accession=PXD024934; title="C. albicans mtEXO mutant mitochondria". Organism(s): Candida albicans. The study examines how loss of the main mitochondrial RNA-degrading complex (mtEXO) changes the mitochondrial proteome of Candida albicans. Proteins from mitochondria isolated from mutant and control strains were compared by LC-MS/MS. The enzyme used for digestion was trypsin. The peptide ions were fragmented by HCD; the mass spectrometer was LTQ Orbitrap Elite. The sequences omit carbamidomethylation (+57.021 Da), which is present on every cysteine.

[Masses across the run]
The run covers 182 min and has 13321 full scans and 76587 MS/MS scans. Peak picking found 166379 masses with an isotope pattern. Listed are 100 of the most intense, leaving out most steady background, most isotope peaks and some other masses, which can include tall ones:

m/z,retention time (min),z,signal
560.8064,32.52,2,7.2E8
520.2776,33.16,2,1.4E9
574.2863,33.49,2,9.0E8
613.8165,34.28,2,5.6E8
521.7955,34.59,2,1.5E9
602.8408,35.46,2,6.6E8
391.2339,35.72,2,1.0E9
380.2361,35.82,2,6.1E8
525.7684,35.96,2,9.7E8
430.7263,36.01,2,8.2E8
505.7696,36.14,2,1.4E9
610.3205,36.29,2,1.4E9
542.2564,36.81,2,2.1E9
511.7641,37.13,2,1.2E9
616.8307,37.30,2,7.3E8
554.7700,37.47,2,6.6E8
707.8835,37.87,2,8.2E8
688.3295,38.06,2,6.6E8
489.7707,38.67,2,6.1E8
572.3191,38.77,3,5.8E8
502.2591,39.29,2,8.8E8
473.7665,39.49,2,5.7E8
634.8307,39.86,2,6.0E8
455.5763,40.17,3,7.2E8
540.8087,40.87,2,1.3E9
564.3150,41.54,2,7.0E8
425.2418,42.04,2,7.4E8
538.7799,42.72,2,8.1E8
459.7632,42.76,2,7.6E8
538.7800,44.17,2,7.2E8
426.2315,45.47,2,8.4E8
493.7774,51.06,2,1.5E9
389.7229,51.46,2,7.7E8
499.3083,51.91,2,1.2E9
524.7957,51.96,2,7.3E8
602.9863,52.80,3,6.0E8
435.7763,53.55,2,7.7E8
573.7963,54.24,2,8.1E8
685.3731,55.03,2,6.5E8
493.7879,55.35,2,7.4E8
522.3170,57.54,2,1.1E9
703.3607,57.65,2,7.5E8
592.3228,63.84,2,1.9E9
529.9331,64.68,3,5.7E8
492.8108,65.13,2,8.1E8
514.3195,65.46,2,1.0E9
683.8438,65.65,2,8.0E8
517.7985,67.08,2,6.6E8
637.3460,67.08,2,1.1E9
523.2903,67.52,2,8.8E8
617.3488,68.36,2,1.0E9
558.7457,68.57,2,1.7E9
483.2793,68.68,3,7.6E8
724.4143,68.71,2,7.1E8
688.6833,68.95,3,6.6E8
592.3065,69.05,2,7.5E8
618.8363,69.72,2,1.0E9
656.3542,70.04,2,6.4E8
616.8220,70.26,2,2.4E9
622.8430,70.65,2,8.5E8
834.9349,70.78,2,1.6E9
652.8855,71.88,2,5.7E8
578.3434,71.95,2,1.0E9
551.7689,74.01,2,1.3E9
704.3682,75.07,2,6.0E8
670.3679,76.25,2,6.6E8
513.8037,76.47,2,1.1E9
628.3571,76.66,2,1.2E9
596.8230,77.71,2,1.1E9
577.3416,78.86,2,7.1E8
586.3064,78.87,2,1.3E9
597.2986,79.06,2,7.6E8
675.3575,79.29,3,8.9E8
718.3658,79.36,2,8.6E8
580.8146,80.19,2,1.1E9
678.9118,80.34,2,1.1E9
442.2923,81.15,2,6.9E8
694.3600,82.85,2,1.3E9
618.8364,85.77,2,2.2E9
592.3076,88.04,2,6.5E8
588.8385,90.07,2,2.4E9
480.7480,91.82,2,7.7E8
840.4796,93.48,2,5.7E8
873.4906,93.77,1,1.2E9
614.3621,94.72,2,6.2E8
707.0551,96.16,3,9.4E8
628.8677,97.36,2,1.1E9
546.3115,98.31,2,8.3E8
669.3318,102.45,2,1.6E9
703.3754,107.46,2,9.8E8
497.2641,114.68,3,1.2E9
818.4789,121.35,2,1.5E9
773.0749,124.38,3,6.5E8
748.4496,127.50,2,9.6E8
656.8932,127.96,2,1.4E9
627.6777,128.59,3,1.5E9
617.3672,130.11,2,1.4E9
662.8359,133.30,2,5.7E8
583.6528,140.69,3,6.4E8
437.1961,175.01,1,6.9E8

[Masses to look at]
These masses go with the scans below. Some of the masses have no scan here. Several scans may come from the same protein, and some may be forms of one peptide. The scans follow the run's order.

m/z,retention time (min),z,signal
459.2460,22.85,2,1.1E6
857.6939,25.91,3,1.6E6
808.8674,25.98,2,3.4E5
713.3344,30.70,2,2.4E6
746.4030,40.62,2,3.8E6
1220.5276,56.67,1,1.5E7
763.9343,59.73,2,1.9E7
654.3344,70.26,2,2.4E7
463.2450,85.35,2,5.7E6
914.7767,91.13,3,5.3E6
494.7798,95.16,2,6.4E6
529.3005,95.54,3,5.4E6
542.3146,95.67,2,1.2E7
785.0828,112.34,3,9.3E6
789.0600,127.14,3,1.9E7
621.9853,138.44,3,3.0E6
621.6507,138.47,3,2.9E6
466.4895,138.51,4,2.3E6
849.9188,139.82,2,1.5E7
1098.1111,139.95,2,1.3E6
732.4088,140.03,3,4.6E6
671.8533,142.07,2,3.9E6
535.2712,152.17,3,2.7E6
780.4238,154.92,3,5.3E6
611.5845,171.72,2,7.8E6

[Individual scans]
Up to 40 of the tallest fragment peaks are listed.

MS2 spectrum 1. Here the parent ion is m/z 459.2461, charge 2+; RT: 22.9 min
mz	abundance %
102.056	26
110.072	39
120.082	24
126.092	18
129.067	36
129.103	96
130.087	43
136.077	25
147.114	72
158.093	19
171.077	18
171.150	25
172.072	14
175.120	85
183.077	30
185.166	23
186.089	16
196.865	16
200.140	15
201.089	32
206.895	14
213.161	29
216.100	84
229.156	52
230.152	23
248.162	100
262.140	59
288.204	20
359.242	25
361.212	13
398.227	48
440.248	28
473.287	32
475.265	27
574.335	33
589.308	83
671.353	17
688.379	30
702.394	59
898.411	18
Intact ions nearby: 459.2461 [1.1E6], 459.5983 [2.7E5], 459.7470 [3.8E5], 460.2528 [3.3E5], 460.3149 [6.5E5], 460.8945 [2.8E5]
Ranked matches:
* TNINNVSR, probability 0.85
From: choline-phosphate cytidylyltransferase (PCT1, Q59SI6)
Peak labels: [(158.093, "y1-NH3"), (175.120, "y1"), (216.100, "b2"), (475.265, "y4"), (589.308, "y5"), (702.394, "y6")]

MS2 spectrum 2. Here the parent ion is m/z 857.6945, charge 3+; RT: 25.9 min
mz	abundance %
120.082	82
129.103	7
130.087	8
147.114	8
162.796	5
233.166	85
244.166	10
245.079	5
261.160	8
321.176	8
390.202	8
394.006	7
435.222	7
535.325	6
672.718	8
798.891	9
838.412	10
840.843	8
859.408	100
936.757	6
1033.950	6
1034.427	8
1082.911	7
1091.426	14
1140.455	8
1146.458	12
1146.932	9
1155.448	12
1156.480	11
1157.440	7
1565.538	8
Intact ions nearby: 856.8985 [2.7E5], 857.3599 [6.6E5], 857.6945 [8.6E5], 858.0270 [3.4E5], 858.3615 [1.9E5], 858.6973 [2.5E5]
Ranked matches:
* FIEDGNSQNSSNHGSDEESTNSSK via the M+1 peak, probability 0.85
From: choline-phosphate cytidylyltransferase (PCT1, Q59SI6)
Peak labels: [(120.082, "F immonium"), (129.103, "y1-H2O"), (130.087, "y1-NH3"), (147.114, "y1"), (233.166, "a2"), (245.079, "internal ED"), (261.160, "b2"), (321.176, "y3"), (390.202, "b3"), (435.222, "y4"), (1140.455, "y11"), (1146.458, "y22-H2O++"), (1146.932, "y22-NH3++"), (1155.448, "y22++")]

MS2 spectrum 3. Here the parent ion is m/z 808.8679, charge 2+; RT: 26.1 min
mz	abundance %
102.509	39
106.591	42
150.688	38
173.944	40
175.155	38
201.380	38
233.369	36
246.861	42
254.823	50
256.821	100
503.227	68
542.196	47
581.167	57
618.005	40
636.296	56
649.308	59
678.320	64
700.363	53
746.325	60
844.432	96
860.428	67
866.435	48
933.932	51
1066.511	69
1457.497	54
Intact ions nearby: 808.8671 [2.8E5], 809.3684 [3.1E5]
Ranked matches:
* SSSSTTTTNTSICNR, probability 0.60
From: Tsc2p (TSC2, A0A1D8PMB6), if the peptide is right
Peak labels: [(649.308, "y5"), (678.320, "y12++"), (1066.511, "y9")]

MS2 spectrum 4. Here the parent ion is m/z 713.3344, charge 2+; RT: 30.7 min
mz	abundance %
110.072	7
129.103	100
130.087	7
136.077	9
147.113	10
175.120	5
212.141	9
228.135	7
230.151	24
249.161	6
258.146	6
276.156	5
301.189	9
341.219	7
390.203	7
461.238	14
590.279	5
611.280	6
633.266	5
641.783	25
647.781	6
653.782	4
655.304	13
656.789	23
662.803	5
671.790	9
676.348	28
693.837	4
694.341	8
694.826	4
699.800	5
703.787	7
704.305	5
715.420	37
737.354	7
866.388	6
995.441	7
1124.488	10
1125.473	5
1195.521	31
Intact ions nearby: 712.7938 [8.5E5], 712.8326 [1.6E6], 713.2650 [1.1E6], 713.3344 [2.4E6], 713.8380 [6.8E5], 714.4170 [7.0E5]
Ranked matches:
* TKAEEEFEANEK via the M+1 peak, probability 0.99
From: choline-phosphate cytidylyltransferase (PCT1, Q59SI6)
Peak labels: [(129.103, "y1-H2O"), (130.087, "y1-NH3"), (147.113, "y1"), (212.141, "b2-H2O"), (230.151, "b2"), (258.146, "y2-H2O"), (276.156, "y2"), (301.189, "b3"), (390.203, "y3"), (461.238, "y4"), (590.279, "y5"), (653.782, "y11-NH3++"), (704.305, "parent-NH3++"), (737.354, "y6"), (866.388, "y7"), (995.441, "y8"), (1124.488, "y9"), (1195.521, "y10")]

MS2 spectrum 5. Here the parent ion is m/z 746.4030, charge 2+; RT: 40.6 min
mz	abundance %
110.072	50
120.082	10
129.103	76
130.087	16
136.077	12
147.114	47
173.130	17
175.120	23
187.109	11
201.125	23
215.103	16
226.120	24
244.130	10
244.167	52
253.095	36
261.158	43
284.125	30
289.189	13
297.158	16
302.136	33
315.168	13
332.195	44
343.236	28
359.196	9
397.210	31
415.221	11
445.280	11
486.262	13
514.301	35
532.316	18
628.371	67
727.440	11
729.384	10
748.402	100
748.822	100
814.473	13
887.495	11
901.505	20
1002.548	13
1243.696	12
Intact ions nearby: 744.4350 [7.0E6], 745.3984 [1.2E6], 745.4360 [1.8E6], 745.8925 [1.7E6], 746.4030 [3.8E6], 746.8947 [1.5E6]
Ranked matches:
* LSGGSSTSSVPSTPVK via the M+1 peak, probability 0.90
From: choline-phosphate cytidylyltransferase (PCT1, Q59SI6)
Peak labels: [(129.103, "y1-H2O"), (130.087, "y1-NH3"), (147.114, "y1"), (173.130, "a2"), (201.125, "b2"), (297.158, "b4-H2O"), (315.168, "b4"), (343.236, "y3"), (628.371, "y6"), (727.440, "y7"), (814.473, "y8"), (901.505, "y9"), (1002.548, "y10")]

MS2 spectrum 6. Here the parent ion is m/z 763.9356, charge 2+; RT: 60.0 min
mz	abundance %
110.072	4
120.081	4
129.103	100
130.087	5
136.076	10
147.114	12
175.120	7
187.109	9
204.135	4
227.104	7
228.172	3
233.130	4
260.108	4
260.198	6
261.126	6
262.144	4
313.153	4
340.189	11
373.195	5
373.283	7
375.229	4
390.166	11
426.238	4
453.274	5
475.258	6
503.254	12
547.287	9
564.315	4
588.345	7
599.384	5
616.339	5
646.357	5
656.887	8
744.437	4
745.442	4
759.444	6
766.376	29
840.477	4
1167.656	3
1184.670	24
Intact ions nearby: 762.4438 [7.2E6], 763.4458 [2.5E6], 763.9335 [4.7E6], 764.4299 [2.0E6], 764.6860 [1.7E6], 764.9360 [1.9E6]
Ranked matches:
* DVKPTNILVNTQGK, probability 0.99
From: mitogen-activated protein kinase kinase (PBS2, A0A1D8PKE2)
Peak labels: [(129.103, "y1-H2O"), (130.087, "y1-NH3"), (147.114, "y1"), (187.109, "a2"), (204.135, "y2"), (313.153, "internal PTN"), (426.238, "internal PTNI"), (547.287, "y5"), (646.357, "y6"), (656.887, "y12++"), (759.444, "y7"), (1184.670, "y11")]

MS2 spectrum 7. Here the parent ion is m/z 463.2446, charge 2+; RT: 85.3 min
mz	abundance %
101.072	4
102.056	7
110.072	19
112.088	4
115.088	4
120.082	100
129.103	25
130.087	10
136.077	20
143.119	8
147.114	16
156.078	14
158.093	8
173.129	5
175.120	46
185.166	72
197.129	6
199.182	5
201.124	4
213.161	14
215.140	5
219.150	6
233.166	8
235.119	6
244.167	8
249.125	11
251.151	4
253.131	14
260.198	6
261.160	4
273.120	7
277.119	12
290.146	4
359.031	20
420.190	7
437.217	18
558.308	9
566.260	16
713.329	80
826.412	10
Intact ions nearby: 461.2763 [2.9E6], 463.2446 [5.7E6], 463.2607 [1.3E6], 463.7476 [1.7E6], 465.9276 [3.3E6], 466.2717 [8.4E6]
Ranked matches:
* VIFEFDR, probability 0.99
From: Corticosteroid-binding protein (CBP1, P31225)
Peak labels: [(102.056, "E immonium"), (112.088, "R-NH3 immonium"), (120.082, "F immonium"), (158.093, "y1-NH3"), (175.120, "y1"), (185.166, "a2"), (213.161, "b2"), (233.166, "internal IF-CO"), (249.125, "internal FE-CO"), (261.160, "internal IF"), (273.120, "y2-NH3"), (277.119, "internal FE"), (290.146, "y2"), (420.190, "y3-NH3"), (437.217, "y3"), (566.260, "y4"), (713.329, "y5"), (826.412, "y6")]

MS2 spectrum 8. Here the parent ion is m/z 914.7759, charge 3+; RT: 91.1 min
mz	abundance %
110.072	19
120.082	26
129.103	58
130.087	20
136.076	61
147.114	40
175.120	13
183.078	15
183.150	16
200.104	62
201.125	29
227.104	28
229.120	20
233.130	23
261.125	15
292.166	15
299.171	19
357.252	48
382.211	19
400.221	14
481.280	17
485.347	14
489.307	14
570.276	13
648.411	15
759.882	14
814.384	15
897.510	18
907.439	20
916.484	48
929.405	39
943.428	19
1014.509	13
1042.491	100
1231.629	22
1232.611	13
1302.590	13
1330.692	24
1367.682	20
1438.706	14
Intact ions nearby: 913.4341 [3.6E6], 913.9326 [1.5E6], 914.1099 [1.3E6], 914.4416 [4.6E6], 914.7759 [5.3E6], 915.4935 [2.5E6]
Ranked matches:
* IDYVAHDDLPYASSDSDDIYKPIK via the M+2 peak, probability 0.90
From: choline-phosphate cytidylyltransferase (PCT1, Q59SI6)
Peak labels: [(110.072, "H immonium"), (129.103, "y1-H2O"), (130.087, "y1-NH3"), (136.076, "Y immonium"), (147.114, "y1"), (201.125, "a2"), (229.120, "b2"), (233.130, "internal PY-CO"), (261.125, "internal PY"), (292.166, "internal YK"), (357.252, "y3"), (485.347, "y4"), (570.276, "b10++"), (648.411, "y5"), (814.384, "b7"), (929.405, "b8"), (1042.491, "b9"), (1367.682, "y12"), (1438.706, "y13")]

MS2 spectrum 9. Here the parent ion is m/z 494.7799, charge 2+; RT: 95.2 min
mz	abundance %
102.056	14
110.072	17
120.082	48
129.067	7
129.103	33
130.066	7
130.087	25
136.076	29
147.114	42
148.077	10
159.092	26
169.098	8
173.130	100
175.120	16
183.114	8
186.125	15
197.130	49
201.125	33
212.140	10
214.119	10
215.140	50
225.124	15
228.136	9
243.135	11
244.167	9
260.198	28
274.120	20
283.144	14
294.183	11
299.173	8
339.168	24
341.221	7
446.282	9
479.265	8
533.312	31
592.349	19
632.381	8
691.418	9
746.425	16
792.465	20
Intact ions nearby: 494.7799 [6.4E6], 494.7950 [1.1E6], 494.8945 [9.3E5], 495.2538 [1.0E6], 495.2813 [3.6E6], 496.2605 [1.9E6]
Ranked matches:
* ELNVSWLK, probability 0.99
From: choline-phosphate cytidylyltransferase (PCT1, Q59SI6)
Peak labels: [(102.056, "a1"), (129.103, "y1-H2O"), (130.087, "y1-NH3"), (147.114, "y1"), (159.092, "W immonium"), (215.140, "a2"), (225.124, "b2-H2O"), (243.135, "b2"), (260.198, "y2"), (339.168, "b3-H2O"), (446.282, "y3"), (533.312, "y4"), (632.381, "y5"), (746.425, "y6")]

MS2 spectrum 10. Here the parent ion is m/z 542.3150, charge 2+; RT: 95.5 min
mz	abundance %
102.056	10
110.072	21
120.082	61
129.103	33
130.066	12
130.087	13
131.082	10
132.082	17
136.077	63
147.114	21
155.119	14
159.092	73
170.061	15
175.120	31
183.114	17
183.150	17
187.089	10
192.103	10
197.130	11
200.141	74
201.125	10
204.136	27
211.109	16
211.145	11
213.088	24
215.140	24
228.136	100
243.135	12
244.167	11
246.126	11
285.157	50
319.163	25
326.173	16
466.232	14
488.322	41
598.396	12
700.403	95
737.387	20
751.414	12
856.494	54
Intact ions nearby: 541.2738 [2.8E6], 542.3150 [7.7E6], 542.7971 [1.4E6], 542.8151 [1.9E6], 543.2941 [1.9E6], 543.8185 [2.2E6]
Ranked matches:
* NLGVPDLSLR, probability 0.99
From: Corticosteroid-binding protein (CBP1, P31225)
Peak labels: [(175.120, "y1"), (183.114, "internal LS-H2O"), (197.130, "internal VP"), (200.141, "a2"), (201.125, "internal LS"), (211.109, "b2-NH3"), (213.088, "internal PD"), (228.136, "b2"), (285.157, "b3"), (326.173, "internal PDL"), (488.322, "y4"), (700.403, "y6"), (856.494, "y8")]

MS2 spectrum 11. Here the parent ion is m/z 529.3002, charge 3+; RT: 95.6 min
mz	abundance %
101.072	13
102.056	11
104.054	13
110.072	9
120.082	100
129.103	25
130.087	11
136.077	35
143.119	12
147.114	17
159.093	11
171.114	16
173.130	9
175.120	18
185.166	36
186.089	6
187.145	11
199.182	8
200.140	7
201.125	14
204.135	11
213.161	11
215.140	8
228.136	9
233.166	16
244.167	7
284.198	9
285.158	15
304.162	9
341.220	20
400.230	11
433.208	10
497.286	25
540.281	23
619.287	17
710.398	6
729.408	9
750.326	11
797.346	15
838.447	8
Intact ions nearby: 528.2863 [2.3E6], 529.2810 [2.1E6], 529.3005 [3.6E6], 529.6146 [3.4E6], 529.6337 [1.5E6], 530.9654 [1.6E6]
Ranked matches:
* LVESINSIHFGALGK via the M+1 peak, probability 0.65
From: Corticosteroid-binding protein (CBP1, P31225), if the peptide is right
Peak labels: [(102.056, "E immonium"), (110.072, "H immonium"), (120.082, "F immonium"), (129.103, "y1-H2O"), (130.087, "y1-NH3"), (147.114, "y1"), (185.166, "a2"), (204.135, "y2"), (213.161, "b2"), (729.408, "y7")]

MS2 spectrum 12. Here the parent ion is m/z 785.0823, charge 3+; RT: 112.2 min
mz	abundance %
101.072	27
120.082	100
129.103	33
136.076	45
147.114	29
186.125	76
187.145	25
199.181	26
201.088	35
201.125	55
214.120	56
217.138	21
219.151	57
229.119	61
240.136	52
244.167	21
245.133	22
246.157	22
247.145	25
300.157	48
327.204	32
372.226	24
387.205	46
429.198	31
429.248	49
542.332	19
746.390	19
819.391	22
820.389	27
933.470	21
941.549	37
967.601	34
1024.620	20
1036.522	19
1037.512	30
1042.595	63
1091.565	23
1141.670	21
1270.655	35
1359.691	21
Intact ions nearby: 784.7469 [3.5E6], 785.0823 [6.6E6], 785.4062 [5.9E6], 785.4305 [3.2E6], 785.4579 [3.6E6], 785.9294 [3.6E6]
Ranked matches: none found
Some peaks fit a peptide that may have been co-isolated: DLAEVTGAASLIGPGAK [z=2] - y1 147.114, b2 229.119, b3 300.157, y4 372.226, b4 429.198, y5 429.248, y6 542.332, y12 1042.595

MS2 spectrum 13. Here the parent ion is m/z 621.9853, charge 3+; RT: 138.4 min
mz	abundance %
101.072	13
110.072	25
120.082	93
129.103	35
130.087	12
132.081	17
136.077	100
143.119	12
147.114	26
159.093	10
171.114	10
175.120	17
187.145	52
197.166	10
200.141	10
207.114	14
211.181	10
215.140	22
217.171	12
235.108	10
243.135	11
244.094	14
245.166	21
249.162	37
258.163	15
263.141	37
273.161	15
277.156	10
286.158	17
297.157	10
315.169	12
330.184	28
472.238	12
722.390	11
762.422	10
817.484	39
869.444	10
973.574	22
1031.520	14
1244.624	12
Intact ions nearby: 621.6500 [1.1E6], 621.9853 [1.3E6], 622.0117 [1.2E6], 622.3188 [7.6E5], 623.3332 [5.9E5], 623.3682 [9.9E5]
Ranked matches:
* IYADGVFDLFHLGHMK via the M+1 peak, probability 0.90
From: choline-phosphate cytidylyltransferase (PCT1, Q59SI6)
Peak labels: [(110.072, "H immonium"), (120.082, "F immonium"), (129.103, "y1-H2O"), (130.087, "y1-NH3"), (136.077, "Y immonium"), (143.119, "internal LG-CO"), (147.114, "y1"), (171.114, "internal LG"), (207.114, "internal YA-CO"), (235.108, "internal YA"), (244.094, "internal ADG"), (249.162, "a2"), (277.156, "b2"), (330.184, "b3-H2O"), (472.238, "y4"), (722.390, "y6"), (869.444, "y7"), (1244.624, "y10")]

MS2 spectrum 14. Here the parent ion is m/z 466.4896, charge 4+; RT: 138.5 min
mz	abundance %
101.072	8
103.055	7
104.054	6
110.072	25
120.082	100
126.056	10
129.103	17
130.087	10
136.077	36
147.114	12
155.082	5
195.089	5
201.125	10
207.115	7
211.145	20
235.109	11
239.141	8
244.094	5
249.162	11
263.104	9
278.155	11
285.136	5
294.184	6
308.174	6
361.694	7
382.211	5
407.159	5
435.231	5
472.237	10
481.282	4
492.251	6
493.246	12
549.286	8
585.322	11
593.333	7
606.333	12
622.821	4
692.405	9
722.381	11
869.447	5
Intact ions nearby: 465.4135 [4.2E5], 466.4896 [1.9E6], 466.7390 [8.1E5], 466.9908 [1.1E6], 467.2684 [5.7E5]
Ranked matches:
* IYADGVFDLFHLGHMK, probability 0.99
From: choline-phosphate cytidylyltransferase (PCT1, Q59SI6)
Peak labels: [(104.054, "M immonium"), (110.072, "H immonium"), (120.082, "F immonium"), (129.103, "y1-H2O"), (130.087, "y1-NH3"), (136.077, "Y immonium"), (147.114, "y1"), (195.089, "internal GH"), (207.115, "internal YA-CO"), (235.109, "internal YA"), (244.094, "internal ADG"), (249.162, "a2"), (263.104, "internal FD"), (278.155, "y2"), (285.136, "internal FH"), (308.174, "internal HLG"), (361.694, "y6++"), (407.159, "internal YADG"), (435.231, "y7++"), (472.237, "y4"), (549.286, "y9++"), (585.322, "y5"), (622.821, "y10++"), (722.381, "y6"), (869.447, "y7")]

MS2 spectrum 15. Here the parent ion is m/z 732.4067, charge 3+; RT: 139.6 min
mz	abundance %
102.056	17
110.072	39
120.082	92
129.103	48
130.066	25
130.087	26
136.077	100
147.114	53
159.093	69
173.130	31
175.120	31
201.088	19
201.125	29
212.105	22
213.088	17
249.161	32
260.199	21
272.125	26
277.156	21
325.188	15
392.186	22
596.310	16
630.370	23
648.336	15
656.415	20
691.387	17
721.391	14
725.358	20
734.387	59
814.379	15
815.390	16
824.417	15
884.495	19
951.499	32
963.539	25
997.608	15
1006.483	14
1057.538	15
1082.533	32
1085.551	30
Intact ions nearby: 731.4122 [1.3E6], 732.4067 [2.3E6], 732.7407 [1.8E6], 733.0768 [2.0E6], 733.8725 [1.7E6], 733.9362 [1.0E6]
Ranked matches:
* NPDLRPSYAALLNNPWLIK, probability 0.90
From: mitogen-activated protein kinase kinase (PBS2, A0A1D8PKE2)
Peak labels: [(129.103, "y1-H2O"), (130.087, "y1-NH3"), (136.077, "Y immonium"), (147.114, "y1"), (159.093, "W immonium"), (212.105, "b2"), (260.199, "y2"), (596.310, "b5"), (656.415, "y5"), (884.495, "y7"), (1085.551, "b10")]

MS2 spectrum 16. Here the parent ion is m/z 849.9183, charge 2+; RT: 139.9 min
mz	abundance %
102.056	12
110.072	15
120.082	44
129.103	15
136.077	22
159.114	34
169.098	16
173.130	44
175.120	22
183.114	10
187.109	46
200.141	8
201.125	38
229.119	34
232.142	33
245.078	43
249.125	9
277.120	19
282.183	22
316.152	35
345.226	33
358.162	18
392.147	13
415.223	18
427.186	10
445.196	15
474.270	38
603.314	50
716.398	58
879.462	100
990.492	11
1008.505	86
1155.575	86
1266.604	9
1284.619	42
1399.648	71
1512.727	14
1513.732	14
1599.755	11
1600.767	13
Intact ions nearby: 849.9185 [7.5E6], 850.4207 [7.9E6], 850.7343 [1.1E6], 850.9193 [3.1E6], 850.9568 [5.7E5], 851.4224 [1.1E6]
Ranked matches:
* VSLDEFEYLEELGR, probability 0.99
From: mitogen-activated protein kinase kinase (PBS2, A0A1D8PKE2)
Peak labels: [(102.056, "E immonium"), (120.082, "F immonium"), (136.077, "Y immonium"), (159.114, "a2"), (169.098, "b2-H2O"), (173.130, "internal SL-CO"), (175.120, "y1"), (183.114, "internal SL-H2O"), (187.109, "b2"), (201.125, "internal SL"), (229.119, "internal LD"), (232.142, "y2"), (245.078, "internal DE"), (249.125, "internal EF-CO"), (277.120, "internal EF"), (282.183, "b3-H2O"), (316.152, "internal SLD"), (345.226, "y3"), (358.162, "internal LDE"), (392.147, "internal DEF"), (415.223, "b4"), (445.196, "internal SLDE"), (474.270, "y4"), (603.314, "y5"), (716.398, "y6"), (879.462, "y7"), (990.492, "y8-H2O"), (1008.505, "y8"), (1155.575, "y9"), (1266.604, "y10-H2O"), (1284.619, "y10"), (1399.648, "y11"), (1512.727, "y12"), (1513.732, "y12 isotope"), (1599.755, "y13"), (1600.767, "y13 isotope")]

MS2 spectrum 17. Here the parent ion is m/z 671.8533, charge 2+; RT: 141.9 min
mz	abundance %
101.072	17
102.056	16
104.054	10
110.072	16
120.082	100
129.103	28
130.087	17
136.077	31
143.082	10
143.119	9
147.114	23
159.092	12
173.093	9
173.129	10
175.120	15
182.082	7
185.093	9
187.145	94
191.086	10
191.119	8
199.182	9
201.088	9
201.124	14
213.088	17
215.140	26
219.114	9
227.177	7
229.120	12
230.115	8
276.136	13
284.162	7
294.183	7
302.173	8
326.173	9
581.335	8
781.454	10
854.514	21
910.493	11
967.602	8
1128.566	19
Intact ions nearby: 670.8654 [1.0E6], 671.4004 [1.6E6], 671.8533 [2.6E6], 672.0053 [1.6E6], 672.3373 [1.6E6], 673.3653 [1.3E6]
Ranked matches:
* TLSMESISSLFK, probability 0.99
From: choline-phosphate cytidylyltransferase (PCT1, Q59SI6)
Peak labels: [(102.056, "E immonium"), (104.054, "M immonium"), (120.082, "F immonium"), (129.103, "y1-H2O"), (130.087, "y1-NH3"), (147.114, "y1"), (173.129, "internal LS-CO"), (187.145, "a2"), (201.124, "internal LS"), (215.140, "b2"), (284.162, "b3-H2O"), (294.183, "y2"), (302.173, "b3"), (581.335, "y5"), (781.454, "y7"), (910.493, "y8"), (1128.566, "y10")]

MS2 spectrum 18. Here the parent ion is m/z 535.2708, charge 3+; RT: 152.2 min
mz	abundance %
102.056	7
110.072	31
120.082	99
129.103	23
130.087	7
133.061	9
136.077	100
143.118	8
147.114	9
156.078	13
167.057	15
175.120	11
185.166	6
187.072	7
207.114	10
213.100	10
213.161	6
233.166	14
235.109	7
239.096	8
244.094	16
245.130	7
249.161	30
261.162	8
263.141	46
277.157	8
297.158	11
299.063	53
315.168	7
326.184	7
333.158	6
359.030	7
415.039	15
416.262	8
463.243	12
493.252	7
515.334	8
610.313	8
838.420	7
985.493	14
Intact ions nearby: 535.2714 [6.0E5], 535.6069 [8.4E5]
Relative to scan 14, this peptide measures about 259.14 Da lighter. Moved by the same mass, divided by the ion's charge: scan 14's y4 to 213.100 (y2 here), y5 to 326.184 (y3 here), y6 to 463.243 (y4 here), y7 to 610.313 (y5 here), y10++ to 493.252 (y8++ here).
Ranked matches:
* IYADGVFDLFHLGH, probability 0.99
From: choline-phosphate cytidylyltransferase (PCT1, Q59SI6)
Peak labels: [(110.072, "H immonium"), (120.082, "F immonium"), (136.077, "Y immonium"), (156.078, "y1"), (187.072, "internal AD"), (207.114, "internal YA-CO"), (213.100, "y2"), (233.166, "internal LF-CO"), (235.109, "internal YA"), (244.094, "internal ADG"), (249.161, "a2"), (261.162, "internal LF"), (277.157, "b2"), (326.184, "y3"), (463.243, "y4"), (493.252, "y8++"), (610.313, "y5"), (838.420, "y7"), (985.493, "y8")]

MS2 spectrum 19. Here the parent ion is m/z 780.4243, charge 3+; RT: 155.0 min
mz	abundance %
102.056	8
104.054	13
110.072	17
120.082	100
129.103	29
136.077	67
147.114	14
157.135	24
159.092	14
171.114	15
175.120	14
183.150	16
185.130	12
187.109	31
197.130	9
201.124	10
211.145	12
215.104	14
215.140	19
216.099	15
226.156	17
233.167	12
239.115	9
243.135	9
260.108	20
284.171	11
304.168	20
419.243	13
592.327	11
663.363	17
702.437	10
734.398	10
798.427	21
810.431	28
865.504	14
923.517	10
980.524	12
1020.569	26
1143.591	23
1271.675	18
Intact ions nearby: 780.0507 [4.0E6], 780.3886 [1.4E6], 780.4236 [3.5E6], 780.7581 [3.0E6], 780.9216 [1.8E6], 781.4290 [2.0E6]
Ranked matches:
* ELTELPKPFTYPLFAVNFGR, probability 0.90
From: Corticosteroid-binding protein (CBP1, P31225)
Peak labels: [(102.056, "a1"), (120.082, "F immonium"), (136.077, "Y immonium"), (171.114, "internal AV"), (175.120, "y1"), (183.150, "internal LP-CO"), (211.145, "internal LP"), (215.140, "a2"), (226.156, "internal PK"), (243.135, "b2"), (592.327, "y5"), (663.363, "y6"), (734.398, "internal PKPFTY"), (810.431, "y7"), (923.517, "y8"), (1020.569, "y9")]

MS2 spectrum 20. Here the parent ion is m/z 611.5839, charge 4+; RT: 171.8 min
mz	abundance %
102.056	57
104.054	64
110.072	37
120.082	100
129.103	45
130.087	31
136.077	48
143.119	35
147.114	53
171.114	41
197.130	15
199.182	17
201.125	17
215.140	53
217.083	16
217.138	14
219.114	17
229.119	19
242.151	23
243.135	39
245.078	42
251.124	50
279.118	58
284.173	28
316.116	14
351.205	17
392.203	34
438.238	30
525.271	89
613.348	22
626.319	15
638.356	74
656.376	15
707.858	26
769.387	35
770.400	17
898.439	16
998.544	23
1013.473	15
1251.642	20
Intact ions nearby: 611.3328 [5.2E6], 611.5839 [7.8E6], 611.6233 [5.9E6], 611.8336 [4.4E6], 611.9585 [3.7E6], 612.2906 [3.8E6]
Ranked matches:
* LELDENKFTQILMELDILHK via the M+1 peak, probability 0.60
From: mitogen-activated protein kinase kinase (PBS2, A0A1D8PKE2), if the peptide is right
Peak labels: [(102.056, "E immonium"), (104.054, "M immonium"), (110.072, "H immonium"), (120.082, "F immonium"), (129.103, "y1-H2O"), (130.087, "y1-NH3"), (147.114, "y1"), (215.140, "a2"), (243.135, "b2"), (284.173, "y2"), (998.544, "y8")]

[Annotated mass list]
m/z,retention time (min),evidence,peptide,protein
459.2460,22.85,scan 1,TNINNVSR,PCT1
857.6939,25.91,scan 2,FIEDGNSQNSSNHGSDEESTNSSK via the M+1 peak,PCT1
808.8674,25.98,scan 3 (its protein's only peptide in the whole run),SSSSTTTTNTSICNR (uncertain),"TSC2, if the peptide is right (rests on one peptide)"
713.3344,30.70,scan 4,TKAEEEFEANEK via the M+1 peak,PCT1
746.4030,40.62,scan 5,LSGGSSTSSVPSTPVK via the M+1 peak,PCT1
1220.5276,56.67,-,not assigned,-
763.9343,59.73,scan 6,DVKPTNILVNTQGK,PBS2
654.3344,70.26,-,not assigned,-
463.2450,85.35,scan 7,VIFEFDR,CBP1
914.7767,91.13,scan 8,IDYVAHDDLPYASSDSDDIYKPIK via the M+2 peak,PCT1
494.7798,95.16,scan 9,ELNVSWLK,PCT1
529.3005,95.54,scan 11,LVESINSIHFGALGK via the M+1 peak (uncertain),"CBP1, if the peptide is right"
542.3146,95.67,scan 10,NLGVPDLSLR,CBP1
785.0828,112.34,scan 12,not assigned,-
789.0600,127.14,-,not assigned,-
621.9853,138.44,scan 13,IYADGVFDLFHLGHMK via the M+1 peak,PCT1
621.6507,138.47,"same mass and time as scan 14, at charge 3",IYADGVFDLFHLGHMK,PCT1
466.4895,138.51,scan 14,IYADGVFDLFHLGHMK,PCT1
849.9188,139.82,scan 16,VSLDEFEYLEELGR,PBS2
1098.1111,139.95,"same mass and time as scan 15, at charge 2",NPDLRPSYAALLNNPWLIK,PBS2
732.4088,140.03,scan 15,NPDLRPSYAALLNNPWLIK,PBS2
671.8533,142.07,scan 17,TLSMESISSLFK,PCT1
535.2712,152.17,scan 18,IYADGVFDLFHLGH,PCT1
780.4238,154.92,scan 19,ELTELPKPFTYPLFAVNFGR,CBP1
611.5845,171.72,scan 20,LELDENKFTQILMELDILHK via the M+1 peak (uncertain),"PBS2, if the peptide is right"

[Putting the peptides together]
- Scans 1, 2, 4, 5, 8, 9, 13, 14, 17 and 18: 9 peptides of choline-phosphate cytidylyltransferase (PCT1, Q59SI6). These scans cover residues 23-34, 81-92, 123-138, 207-230, 273-280, 302-309, 329-352 and 413-428 of its 457 residues.
- Scans 6, 15 and 16: 3 peptides of mitogen-activated protein kinase kinase (PBS2, A0A1D8PKE2). These scans cover residues 199-212, 327-340 and 448-466 of its 545 residues. Scan 20 may belong here too.
- Scans 7, 10 and 19: 3 peptides of Corticosteroid-binding protein (CBP1, P31225). These scans cover residues 135-144, 299-305 and 329-348 of its 489 residues. Scan 11 may belong here too.